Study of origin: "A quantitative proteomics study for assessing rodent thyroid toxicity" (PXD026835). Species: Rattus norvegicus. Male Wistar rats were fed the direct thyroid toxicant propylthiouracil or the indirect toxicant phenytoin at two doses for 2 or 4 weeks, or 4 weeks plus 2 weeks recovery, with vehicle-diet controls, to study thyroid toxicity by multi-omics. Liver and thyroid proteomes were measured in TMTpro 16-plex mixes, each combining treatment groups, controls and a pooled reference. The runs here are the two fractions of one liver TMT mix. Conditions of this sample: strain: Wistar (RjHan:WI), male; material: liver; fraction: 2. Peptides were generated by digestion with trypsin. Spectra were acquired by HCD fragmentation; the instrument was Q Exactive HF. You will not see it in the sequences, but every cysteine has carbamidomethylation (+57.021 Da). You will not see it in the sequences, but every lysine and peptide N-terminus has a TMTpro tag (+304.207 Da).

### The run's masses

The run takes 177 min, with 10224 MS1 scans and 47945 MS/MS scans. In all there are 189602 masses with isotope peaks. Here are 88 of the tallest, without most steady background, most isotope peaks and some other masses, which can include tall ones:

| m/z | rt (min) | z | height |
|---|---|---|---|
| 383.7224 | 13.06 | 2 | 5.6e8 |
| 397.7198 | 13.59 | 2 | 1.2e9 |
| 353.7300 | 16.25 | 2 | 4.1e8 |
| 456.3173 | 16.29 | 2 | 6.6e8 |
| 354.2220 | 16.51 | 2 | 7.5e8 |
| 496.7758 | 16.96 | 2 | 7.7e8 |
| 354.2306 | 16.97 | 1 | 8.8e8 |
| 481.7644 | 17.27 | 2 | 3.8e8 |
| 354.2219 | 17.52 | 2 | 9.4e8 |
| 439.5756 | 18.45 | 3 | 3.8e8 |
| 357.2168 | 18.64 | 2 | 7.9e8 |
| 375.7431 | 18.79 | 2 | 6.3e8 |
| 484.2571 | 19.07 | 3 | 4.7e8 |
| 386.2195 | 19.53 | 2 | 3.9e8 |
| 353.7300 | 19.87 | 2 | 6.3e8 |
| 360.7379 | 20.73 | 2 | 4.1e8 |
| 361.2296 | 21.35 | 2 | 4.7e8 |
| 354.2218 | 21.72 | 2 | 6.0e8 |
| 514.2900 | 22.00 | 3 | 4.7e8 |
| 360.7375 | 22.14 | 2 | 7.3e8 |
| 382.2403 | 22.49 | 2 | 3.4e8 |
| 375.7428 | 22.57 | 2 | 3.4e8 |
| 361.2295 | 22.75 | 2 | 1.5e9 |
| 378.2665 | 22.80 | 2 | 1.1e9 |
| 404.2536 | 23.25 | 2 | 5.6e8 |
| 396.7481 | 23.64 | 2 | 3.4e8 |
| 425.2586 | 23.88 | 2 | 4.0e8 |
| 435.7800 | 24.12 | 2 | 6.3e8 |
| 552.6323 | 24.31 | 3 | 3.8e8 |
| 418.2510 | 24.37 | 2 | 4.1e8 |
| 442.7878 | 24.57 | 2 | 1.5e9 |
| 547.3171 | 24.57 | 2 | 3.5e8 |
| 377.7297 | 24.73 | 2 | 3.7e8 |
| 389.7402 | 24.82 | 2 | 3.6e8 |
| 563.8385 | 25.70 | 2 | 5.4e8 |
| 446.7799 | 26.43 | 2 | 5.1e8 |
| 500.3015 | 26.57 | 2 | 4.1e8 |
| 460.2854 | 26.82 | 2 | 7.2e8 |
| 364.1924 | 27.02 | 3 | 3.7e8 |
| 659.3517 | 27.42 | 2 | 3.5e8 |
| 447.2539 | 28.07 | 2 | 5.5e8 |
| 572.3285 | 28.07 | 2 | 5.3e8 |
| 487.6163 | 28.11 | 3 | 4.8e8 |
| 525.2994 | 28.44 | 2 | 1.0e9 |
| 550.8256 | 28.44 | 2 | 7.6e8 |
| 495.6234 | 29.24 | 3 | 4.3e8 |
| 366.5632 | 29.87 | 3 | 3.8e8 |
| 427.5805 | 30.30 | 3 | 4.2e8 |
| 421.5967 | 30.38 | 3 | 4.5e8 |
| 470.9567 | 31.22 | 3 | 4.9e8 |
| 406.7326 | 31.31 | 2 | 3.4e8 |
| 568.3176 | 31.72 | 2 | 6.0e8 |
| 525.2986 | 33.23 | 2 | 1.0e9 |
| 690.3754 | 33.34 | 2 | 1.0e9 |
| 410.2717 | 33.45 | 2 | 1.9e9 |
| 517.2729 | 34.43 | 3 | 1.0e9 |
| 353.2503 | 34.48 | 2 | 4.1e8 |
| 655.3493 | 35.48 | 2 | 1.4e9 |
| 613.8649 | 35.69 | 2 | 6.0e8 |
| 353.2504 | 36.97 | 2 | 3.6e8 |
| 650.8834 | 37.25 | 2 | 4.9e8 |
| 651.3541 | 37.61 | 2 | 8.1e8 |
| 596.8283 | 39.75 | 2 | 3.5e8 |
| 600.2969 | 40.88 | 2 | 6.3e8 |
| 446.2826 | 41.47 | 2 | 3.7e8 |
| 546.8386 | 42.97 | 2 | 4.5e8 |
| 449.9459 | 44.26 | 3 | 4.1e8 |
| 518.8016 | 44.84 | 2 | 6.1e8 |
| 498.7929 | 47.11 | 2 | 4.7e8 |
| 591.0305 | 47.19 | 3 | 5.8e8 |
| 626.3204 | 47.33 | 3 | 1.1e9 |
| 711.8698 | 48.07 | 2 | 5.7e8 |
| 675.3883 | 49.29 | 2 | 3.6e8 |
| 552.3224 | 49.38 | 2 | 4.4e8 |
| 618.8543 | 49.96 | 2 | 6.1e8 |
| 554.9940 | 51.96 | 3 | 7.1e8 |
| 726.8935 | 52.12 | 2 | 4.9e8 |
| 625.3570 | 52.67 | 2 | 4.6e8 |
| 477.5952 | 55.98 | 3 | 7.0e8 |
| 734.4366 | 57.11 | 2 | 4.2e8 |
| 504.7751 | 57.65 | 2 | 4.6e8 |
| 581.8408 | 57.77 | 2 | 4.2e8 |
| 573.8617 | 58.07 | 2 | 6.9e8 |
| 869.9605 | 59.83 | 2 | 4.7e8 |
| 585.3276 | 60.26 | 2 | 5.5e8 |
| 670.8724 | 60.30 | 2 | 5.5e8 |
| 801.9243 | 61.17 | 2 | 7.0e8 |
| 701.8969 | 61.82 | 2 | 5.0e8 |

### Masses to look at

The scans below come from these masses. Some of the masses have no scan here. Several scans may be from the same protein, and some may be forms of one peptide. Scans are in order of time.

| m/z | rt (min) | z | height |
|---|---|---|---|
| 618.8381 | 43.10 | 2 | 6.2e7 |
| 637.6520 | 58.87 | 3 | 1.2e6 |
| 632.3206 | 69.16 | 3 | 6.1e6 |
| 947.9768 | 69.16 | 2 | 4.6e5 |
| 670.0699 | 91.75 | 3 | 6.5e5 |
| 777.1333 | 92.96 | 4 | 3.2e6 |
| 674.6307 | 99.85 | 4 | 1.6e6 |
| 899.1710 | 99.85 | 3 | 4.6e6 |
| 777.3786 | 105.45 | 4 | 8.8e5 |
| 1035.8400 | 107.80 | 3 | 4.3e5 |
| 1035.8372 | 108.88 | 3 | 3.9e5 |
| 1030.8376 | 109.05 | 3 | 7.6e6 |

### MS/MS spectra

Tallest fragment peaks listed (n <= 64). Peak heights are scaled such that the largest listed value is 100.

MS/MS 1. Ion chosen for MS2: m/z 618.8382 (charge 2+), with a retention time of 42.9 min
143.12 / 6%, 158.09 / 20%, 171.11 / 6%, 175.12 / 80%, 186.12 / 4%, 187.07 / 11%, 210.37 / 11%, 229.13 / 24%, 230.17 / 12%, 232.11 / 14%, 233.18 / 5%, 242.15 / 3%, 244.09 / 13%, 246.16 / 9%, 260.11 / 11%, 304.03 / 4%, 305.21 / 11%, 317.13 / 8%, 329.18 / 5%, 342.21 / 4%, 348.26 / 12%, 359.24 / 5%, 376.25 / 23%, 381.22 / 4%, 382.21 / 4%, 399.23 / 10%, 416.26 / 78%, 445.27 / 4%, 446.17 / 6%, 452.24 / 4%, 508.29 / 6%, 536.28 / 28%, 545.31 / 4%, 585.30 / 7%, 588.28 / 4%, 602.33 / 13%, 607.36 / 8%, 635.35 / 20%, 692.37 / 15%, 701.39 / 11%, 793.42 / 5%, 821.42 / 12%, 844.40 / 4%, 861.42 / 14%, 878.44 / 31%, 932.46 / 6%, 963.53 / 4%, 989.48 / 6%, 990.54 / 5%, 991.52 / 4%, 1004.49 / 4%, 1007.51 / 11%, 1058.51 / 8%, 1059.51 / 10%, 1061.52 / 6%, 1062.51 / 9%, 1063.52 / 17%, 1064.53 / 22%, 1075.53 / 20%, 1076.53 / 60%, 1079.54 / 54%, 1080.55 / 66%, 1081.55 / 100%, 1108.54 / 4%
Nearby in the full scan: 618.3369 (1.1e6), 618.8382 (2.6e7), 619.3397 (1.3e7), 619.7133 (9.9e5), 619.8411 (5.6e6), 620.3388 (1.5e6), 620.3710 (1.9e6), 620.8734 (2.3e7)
Labelled peaks:
175.12: y1
246.16: y2
359.24: y3
416.26: y4
545.31: y5
602.33: y6
701.39: y7
861.42: y8
376.25: b1
536.28: b2
635.35: b3
692.37: b4
821.42: b5
878.44: b6
991.52: b7
158.09: y1-17
229.13: y2-17
342.21: y3-17
399.23: y4-17
585.30: y6-17
844.40: y8-17
348.26: a1
508.29: a2
607.36: a3
793.42: a5
963.53: a7
143.12: int(GL-28)
171.11: int(GL)
187.07: int(GE)
232.11: int(CV-28)
242.15: int(GLA)
244.09: int(GEG)
260.11: int(CV)
317.13: int(CVG)
446.17: int(CVGE)
305.21: tag ion
Suggested sequence: ACVGEGLAR
Certainty: 0.99
From: Cytochrome P450 2C7 (Cyp2c7, P05179)

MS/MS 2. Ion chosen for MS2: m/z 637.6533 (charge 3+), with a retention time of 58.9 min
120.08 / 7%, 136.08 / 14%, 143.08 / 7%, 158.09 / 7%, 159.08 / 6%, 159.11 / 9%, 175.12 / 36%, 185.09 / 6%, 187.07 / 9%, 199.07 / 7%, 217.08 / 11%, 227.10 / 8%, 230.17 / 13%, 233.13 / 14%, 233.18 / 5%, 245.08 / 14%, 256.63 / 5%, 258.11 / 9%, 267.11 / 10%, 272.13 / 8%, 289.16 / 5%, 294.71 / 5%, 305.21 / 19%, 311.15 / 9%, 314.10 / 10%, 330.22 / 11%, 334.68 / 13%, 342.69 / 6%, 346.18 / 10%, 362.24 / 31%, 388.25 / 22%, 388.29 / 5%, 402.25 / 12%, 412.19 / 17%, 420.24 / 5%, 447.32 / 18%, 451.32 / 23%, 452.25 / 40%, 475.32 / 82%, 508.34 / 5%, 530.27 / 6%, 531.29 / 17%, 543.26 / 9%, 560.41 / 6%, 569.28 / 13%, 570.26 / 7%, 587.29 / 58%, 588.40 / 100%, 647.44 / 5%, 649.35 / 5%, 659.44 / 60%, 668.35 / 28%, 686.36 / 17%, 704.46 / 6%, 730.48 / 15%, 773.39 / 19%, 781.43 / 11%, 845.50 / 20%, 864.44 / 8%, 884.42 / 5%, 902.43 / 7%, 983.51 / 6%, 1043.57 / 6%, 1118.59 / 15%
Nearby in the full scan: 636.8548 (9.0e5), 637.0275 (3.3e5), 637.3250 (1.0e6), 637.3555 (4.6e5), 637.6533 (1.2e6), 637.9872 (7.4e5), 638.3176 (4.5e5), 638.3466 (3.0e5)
Labelled peaks:
175.12: y1
402.25: y3
531.29: y4
668.35: y5
334.68: y5^2
781.43: y6
983.51: y8
452.25: b1
158.09: y1-17
864.44: b5-64
136.08: immonium Y
305.21: tag ion
Suggested sequence: M[+15.9949]PYTDAMIHEVQR
Certainty: 0.99
From: Cytochrome P450 2C7 (Cyp2c7, P05179)

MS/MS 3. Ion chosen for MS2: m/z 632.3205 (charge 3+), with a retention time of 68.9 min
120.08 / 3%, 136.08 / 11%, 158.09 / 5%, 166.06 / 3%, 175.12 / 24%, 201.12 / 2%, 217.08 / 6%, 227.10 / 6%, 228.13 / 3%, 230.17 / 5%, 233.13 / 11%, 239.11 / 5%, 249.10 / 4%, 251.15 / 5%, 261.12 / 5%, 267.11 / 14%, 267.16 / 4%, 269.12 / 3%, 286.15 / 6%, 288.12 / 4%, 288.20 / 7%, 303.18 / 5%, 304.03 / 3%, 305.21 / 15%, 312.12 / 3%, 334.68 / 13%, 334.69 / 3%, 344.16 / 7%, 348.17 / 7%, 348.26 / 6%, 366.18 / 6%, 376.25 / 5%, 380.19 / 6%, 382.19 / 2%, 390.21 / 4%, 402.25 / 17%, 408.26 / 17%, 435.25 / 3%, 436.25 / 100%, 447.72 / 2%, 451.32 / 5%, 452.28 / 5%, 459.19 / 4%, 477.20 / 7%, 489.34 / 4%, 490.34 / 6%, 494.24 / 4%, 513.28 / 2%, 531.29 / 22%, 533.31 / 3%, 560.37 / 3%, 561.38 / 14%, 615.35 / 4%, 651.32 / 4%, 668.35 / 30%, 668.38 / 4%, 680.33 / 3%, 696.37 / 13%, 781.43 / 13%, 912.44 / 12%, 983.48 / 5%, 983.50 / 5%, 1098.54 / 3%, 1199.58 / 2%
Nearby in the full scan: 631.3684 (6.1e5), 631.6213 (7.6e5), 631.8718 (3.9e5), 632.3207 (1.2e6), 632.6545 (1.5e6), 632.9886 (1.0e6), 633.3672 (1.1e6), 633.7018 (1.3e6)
Relative to scan 2, the neutral mass is about 16.00 Da lighter. The peaks in common include that scan's y1, y3, y4, y5, y5^2, y6 and y8. Shifted by that mass: scan 2's b1 to 436.25.
Labelled peaks:
175.12: y1
303.18: y2
402.25: y3
531.29: y4
668.35: y5
334.68: y5^2
781.43: y6
983.50: y8
1098.54: y9
1199.58: y10
436.25: b1
533.31: b2
696.37: b3
912.44: b5
983.48: b6
158.09: y1-17
286.15: y2-17
513.28: y4-18
651.32: y5-17
408.26: a1
668.38: a3
217.08: int(TD)
228.13: int(VQ)
233.13: int(PY-28)
239.11: int(HE-28)
249.10: int(HE-18)
251.15: int(IH)
261.12: int(PY)
267.11: int(HE)
288.12: int(TDA)
348.17: int(HEV-18)
366.18: int(HEV)
380.19: int(IHE)
382.19: int(MIH)
477.20: int(PYTD)
494.24: int(HEVQ)
136.08: immonium Y
305.21: tag ion
Suggested sequence: MPYTDAMIHEVQR
Certainty: 0.99
From: Cytochrome P450 2C7 (Cyp2c7, P05179)

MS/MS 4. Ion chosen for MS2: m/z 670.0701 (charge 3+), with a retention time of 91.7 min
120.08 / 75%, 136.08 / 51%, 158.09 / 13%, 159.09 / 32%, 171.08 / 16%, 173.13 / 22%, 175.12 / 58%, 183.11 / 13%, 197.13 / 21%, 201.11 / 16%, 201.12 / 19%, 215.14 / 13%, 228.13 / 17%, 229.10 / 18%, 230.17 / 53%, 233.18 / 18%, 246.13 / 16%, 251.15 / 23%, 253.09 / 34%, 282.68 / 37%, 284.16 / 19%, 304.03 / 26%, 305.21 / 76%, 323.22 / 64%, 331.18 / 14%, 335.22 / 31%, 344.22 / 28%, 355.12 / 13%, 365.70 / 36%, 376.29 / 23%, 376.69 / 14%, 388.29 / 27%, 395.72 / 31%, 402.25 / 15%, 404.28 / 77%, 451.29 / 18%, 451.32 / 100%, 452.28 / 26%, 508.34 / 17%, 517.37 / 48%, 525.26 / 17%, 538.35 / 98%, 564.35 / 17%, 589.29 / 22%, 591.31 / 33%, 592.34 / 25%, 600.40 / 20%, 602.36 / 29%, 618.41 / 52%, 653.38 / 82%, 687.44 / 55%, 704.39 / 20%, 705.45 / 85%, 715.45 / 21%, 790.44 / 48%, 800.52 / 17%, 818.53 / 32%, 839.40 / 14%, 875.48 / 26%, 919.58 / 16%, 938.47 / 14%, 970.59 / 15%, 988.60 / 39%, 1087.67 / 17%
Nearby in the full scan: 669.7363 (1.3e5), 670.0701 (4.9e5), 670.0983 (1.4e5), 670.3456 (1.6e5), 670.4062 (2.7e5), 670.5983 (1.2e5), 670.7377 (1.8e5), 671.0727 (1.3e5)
Labelled peaks:
451.32: y1
538.35: y2
653.38: y3
790.44: y4
395.72: y4^2
404.28: b1
517.37: b2
618.41: b3
705.45: b4
818.53: b5
919.58: b6
600.40: b3-18
687.44: b4-18
800.52: b5-18
988.60: b7-18
1087.67: b8-18
376.29: a1
173.13: int(SL-28)
183.11: int(SL-18)
197.13: int(LT-18)
201.12: int(SL)
215.14: int(LT)
251.15: int(LH)
253.09: int(HD)
305.21: tag ion
Suggested sequence: VLTSLTSVLHDSK
Certainty: 0.99
From: Cytochrome P450 2C7 (Cyp2c7, P05179) (or a close relative)

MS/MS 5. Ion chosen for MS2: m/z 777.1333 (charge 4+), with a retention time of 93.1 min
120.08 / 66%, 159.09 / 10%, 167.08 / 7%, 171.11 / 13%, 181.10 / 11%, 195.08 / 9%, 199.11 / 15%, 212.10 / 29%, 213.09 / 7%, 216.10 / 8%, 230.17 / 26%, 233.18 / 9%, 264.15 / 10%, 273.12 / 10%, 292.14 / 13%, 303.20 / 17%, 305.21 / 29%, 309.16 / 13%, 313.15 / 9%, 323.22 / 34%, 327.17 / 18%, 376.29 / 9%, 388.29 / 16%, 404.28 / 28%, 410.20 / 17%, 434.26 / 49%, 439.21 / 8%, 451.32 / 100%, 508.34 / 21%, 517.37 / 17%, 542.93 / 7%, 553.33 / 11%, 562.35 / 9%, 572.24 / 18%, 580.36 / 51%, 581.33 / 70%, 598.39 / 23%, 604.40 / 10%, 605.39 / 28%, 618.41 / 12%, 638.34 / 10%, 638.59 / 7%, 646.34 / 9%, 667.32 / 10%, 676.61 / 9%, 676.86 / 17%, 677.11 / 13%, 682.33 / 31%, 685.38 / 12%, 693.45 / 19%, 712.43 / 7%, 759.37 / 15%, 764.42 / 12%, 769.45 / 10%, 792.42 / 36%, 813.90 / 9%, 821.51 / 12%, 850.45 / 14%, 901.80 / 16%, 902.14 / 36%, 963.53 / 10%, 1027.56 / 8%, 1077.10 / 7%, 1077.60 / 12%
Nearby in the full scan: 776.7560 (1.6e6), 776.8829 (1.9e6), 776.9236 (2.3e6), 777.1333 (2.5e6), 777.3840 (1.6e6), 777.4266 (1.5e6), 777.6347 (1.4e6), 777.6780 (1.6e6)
Labelled peaks:
451.32: y1
598.39: y2
712.43: y3
769.45: y4
434.26: b1
581.33: b2
792.42: b4
553.33: a2
764.42: a4
292.14: int(PGH)
309.16: int(PNP)
439.21: int(PGHF)
667.32: int(PGHFLD)
120.08: immonium F
305.21: tag ion
Suggested sequence: EFPNPEM[+15.9949]FDPGHFLDENGNFK
Certainty: 0.90
From: Cytochrome P450 2C7 (Cyp2c7, P05179) (or a close relative)

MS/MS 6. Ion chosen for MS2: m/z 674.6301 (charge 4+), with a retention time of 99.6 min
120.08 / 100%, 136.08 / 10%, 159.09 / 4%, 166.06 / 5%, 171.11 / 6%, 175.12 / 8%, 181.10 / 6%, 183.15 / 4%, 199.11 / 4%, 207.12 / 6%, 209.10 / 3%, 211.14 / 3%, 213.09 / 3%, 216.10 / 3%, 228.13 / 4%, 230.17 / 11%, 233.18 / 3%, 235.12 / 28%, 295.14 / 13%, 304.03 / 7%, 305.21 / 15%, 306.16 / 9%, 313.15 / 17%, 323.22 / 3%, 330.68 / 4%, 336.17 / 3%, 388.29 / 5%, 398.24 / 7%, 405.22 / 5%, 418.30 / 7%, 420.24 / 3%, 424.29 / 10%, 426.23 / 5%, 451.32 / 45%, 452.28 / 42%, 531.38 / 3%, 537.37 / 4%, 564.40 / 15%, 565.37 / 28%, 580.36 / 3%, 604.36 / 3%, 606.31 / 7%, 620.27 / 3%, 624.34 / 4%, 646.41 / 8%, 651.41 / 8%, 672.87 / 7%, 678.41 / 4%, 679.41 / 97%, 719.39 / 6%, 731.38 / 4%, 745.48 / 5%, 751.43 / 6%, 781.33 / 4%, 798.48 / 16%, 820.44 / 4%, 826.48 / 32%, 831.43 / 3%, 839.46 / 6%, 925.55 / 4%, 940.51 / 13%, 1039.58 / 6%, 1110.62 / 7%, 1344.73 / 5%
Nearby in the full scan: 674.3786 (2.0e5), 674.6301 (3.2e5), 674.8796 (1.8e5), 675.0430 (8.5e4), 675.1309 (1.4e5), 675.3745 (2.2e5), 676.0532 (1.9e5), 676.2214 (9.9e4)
Labelled peaks:
451.32: y1
564.40: y2
839.46: y4
940.51: y5
1039.58: y6
1110.62: y7
624.34: y8^2
1344.73: y9
672.87: y9^2
452.28: b1
565.37: b2
679.41: b3
826.48: b4
925.55: b5
424.29: a1
537.37: a2
651.41: a3
798.48: a4
171.11: int(AV)
181.10: int(PT-18)
183.15: int(LP-28)
199.11: int(PT)
207.12: int(PH-28)
209.10: int(HA)
211.14: int(LP)
216.10: int(TN)
228.13: int(IN)
235.12: int(PH)
295.14: int(PTN-18)
306.16: int(PHA)
313.15: int(PTN)
405.22: int(PHAV)
426.23: int(PTNL)
120.08: immonium F
305.21: tag ion
Suggested sequence: FINFVPTNLPHAVTCDIK picked at isotope +1
Certainty: 0.99
From: Cytochrome P450 2C7 (Cyp2c7, P05179)

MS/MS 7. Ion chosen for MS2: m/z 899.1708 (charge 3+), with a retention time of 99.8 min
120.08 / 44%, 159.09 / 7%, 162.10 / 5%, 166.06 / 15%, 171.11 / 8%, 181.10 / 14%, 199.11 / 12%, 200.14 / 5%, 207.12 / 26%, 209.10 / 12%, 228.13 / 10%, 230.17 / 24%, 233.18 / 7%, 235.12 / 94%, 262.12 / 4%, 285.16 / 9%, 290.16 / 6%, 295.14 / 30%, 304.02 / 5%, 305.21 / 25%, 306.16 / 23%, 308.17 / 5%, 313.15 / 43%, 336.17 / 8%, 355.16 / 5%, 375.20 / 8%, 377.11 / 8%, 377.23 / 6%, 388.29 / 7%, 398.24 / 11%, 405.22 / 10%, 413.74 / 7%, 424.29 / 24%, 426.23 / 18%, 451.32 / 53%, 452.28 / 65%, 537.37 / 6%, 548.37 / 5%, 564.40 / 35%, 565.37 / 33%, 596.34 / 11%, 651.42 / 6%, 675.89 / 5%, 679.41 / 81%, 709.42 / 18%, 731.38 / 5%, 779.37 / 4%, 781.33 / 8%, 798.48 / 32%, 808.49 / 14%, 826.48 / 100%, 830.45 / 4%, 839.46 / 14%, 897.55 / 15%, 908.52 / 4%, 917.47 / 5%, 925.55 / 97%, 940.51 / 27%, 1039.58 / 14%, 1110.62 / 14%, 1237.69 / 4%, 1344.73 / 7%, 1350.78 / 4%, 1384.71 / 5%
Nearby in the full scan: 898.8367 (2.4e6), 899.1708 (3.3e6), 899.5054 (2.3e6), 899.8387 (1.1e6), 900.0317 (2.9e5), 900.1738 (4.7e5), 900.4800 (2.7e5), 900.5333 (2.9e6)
Labelled peaks:
451.32: y1
564.40: y2
839.46: y4
940.51: y5
1039.58: y6
1110.62: y7
1344.73: y9
452.28: b1
565.37: b2
679.41: b3
826.48: b4
925.55: b5
1237.69: b8
1350.78: b9
908.52: b5-17
424.29: a1
537.37: a2
651.42: a3
798.48: a4
897.55: a5
171.11: int(AV)
181.10: int(PT-18)
199.11: int(PT)
200.14: int(IN-28)
207.12: int(PH-28)
209.10: int(HA)
228.13: int(IN)
235.12: int(PH)
262.12: int(NF)
295.14: int(PTN-18)
306.16: int(PHA)
308.17: int(HAV)
313.15: int(PTN)
375.20: int(INF)
377.11: int(TCD)
405.22: int(PHAV)
426.23: int(PTNL)
120.08: immonium F
305.21: tag ion
Suggested sequence: FINFVPTNLPHAVTCDIK picked at isotope +1
Certainty: 0.99
From: Cytochrome P450 2C7 (Cyp2c7, P05179)

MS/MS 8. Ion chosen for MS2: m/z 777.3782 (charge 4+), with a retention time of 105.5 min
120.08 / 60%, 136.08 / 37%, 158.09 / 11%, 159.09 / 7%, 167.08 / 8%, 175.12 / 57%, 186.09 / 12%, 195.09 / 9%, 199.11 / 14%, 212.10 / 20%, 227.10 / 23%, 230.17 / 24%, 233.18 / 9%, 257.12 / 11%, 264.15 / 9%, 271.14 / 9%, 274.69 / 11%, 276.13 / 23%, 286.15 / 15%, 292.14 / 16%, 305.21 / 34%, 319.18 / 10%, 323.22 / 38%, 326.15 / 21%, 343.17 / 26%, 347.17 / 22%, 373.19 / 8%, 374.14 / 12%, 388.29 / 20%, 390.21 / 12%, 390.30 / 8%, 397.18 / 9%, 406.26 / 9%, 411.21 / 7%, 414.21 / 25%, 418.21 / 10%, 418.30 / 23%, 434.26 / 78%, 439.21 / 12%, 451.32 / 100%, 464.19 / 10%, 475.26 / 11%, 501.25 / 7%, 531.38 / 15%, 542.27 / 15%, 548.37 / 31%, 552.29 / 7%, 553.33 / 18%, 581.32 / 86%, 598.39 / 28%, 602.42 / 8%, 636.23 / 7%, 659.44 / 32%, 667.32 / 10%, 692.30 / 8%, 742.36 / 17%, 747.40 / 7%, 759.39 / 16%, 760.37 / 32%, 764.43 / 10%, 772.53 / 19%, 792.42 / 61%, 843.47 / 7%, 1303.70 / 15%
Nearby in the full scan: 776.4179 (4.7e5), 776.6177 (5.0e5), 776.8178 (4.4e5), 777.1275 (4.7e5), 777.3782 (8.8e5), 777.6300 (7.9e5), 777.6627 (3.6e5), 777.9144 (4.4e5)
Labelled peaks:
451.32: y1
598.39: y2
434.26: b1
581.32: b2
792.42: b4
406.26: a1
553.33: a2
764.43: a4
292.14: int(PGH)
374.14: int(PEM[+15.9949])
439.21: int(PGHF)
552.29: int(PGHFL)
636.23: int(PEM[+15.9949]FD)
667.32: int(PGHFLD)
120.08: immonium F
305.21: tag ion
Suggested sequence: EFPNPEM[+15.9949]FDPGHFLDENGNFK picked at isotope +1
Certainty: 0.75
From: Cytochrome P450 2C7 (Cyp2c7, P05179) (or a close relative), if the peptide is right

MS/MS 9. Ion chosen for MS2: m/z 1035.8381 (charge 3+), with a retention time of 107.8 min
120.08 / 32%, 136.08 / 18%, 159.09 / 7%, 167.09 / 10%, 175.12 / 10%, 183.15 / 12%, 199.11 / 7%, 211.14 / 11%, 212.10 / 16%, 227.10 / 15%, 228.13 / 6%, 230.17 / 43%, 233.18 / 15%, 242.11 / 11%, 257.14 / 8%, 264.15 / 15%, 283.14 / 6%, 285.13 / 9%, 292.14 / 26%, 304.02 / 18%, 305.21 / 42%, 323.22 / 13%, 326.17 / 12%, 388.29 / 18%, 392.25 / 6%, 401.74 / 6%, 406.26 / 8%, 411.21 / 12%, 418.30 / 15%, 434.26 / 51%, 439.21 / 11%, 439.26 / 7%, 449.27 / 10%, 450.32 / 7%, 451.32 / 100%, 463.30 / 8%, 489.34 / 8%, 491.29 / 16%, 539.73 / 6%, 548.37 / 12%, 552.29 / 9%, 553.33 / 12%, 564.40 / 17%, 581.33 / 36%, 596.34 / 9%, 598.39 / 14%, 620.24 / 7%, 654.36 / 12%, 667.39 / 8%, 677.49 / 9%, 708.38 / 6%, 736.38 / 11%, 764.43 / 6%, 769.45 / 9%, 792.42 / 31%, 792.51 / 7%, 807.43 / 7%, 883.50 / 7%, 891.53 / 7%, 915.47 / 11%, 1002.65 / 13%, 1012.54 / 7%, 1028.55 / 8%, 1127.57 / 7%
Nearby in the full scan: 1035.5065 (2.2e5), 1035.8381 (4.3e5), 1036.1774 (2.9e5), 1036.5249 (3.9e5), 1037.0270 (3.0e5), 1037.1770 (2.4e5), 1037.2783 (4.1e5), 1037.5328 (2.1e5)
The same neutral mass as scan 5, in a different charge state, but 15 min later. Recurring here: that scan's b1, b2, b4, y1, y2 and y4.
Labelled peaks:
451.32: y1
598.39: y2
769.45: y4
883.50: y5
1012.54: y6
1127.57: y7
434.26: b1
581.33: b2
792.42: b4
406.26: a1
553.33: a2
764.43: a4
292.14: int(PGH)
439.21: int(PGHF)
552.29: int(PGHFL)
120.08: immonium F
305.21: tag ion
Suggested sequence: EFPNPEM[+15.9949]FDPGHFLDENGNFK
Certainty: 0.90
From: Cytochrome P450 2C7 (Cyp2c7, P05179) (or a close relative)

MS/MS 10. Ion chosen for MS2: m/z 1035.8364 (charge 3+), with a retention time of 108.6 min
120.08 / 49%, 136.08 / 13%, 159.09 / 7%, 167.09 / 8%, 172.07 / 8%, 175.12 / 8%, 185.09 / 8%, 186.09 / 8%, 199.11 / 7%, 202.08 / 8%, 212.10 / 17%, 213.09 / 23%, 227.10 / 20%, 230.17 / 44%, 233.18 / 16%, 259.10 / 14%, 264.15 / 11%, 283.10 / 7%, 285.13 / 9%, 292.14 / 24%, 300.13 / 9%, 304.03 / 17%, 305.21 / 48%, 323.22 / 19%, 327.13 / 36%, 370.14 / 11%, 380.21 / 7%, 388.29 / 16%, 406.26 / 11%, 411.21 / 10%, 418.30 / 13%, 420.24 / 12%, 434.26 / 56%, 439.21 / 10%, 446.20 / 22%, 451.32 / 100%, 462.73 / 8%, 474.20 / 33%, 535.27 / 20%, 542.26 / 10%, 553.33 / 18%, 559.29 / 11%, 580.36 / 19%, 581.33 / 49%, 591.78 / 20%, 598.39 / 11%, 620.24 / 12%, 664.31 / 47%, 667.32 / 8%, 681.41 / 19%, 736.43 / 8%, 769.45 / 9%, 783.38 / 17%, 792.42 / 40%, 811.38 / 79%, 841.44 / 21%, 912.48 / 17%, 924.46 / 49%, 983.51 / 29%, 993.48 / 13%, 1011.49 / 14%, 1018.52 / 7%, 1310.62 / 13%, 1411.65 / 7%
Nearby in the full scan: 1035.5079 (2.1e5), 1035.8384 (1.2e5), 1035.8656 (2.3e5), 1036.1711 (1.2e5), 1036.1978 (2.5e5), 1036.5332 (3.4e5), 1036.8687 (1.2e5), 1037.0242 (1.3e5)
Same precursor as scan 9. The peaks in common include scan 9's b1, b2, b4, y1, y2 and y4.
Labelled peaks:
451.32: y1
598.39: y2
769.45: y4
434.26: b1
581.33: b2
792.42: b4
1018.52: b6
406.26: a1
553.33: a2
292.14: int(PGH)
439.21: int(PGHF)
667.32: int(PGHFLD)
120.08: immonium F
305.21: tag ion
Suggested sequence: EFPNPEM[+15.9949]FDPGHFLDENGNFK
Certainty: 0.85
From: Cytochrome P450 2C7 (Cyp2c7, P05179) (or a close relative)

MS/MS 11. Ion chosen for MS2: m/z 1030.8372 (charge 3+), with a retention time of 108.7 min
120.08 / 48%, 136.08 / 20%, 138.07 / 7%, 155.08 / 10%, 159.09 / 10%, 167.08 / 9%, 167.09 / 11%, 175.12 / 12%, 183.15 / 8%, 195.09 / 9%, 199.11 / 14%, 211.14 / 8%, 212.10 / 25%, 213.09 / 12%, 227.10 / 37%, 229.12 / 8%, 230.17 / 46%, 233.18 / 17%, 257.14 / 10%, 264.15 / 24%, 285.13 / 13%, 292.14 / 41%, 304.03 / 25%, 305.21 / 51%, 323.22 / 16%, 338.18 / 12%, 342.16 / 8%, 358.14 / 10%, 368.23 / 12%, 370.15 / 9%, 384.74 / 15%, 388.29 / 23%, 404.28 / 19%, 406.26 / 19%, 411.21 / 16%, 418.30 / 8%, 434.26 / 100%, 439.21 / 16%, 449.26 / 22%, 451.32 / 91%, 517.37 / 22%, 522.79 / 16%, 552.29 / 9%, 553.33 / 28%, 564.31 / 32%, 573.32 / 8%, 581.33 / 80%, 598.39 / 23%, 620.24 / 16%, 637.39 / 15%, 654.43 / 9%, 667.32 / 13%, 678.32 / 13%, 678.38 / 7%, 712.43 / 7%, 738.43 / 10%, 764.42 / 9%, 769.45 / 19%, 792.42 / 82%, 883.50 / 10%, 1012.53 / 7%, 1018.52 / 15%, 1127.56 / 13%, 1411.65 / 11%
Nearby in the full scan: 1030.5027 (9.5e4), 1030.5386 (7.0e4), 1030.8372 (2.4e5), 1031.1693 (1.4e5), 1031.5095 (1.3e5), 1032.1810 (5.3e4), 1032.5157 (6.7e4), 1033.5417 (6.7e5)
Labelled peaks:
451.32: y1
598.39: y2
712.43: y3
769.45: y4
883.50: y5
1012.53: y6
1127.56: y7
434.26: b1
581.33: b2
678.38: b3
792.42: b4
1018.52: b6
1411.65: b9
406.26: a1
553.33: a2
764.42: a4
155.08: int(PG)
167.09: int(GH-28)
195.09: int(GH)
199.11: int(PE-28)
212.10: int(PN)
213.09: int(DP)
227.10: int(PE)
229.12: int(LD)
257.14: int(HF-28)
285.13: int(HF)
292.14: int(PGH)
342.16: int(GHF)
358.14: int(PEM)
439.21: int(PGHF)
552.29: int(PGHFL)
620.24: int(PEMFD)
667.32: int(PGHFLD)
120.08: immonium F
305.21: tag ion
Suggested sequence: EFPNPEMFDPGHFLDENGNFK picked at isotope +1
Certainty: 0.99
From: Cytochrome P450 2C7 (Cyp2c7, P05179) (or a close relative)

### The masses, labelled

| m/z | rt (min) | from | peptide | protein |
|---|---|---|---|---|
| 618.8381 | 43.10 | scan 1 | ACVGEGLAR | Cyp2c7 |
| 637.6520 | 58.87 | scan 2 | M[+15.9949]PYTDAMIHEVQR | Cyp2c7 |
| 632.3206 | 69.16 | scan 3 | MPYTDAMIHEVQR | Cyp2c7 |
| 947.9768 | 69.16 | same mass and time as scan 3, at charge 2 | MPYTDAMIHEVQR | Cyp2c7 |
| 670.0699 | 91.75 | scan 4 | VLTSLTSVLHDSK | Cyp2c7 (or a close relative) |
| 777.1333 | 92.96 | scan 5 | EFPNPEM[+15.9949]FDPGHFLDENGNFK | Cyp2c7 (or a close relative) |
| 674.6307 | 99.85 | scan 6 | FINFVPTNLPHAVTCDIK picked at isotope +1 | Cyp2c7 |
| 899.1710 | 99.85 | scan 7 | FINFVPTNLPHAVTCDIK picked at isotope +1 | Cyp2c7 |
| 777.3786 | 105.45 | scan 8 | EFPNPEM[+15.9949]FDPGHFLDENGNFK picked at isotope +1 (uncertain) | Cyp2c7 (or a close relative), if the peptide is right |
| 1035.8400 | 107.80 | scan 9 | EFPNPEM[+15.9949]FDPGHFLDENGNFK | Cyp2c7 (or a close relative) |
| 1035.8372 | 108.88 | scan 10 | EFPNPEM[+15.9949]FDPGHFLDENGNFK | Cyp2c7 (or a close relative) |
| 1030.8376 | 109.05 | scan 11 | EFPNPEMFDPGHFLDENGNFK picked at isotope +1 | Cyp2c7 (or a close relative) |

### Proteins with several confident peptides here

- Scans 1, 2, 3, 4, 5, 6, 7, 9, 10 and 11: 5 peptides of Cytochrome P450 2C7 (Cyp2c7, P05179). These scans cover residues 345-375, 387-420 and 434-442 of its 490 residues. 2 of the peptides could also come from a close relative. Scan 8 may belong here too.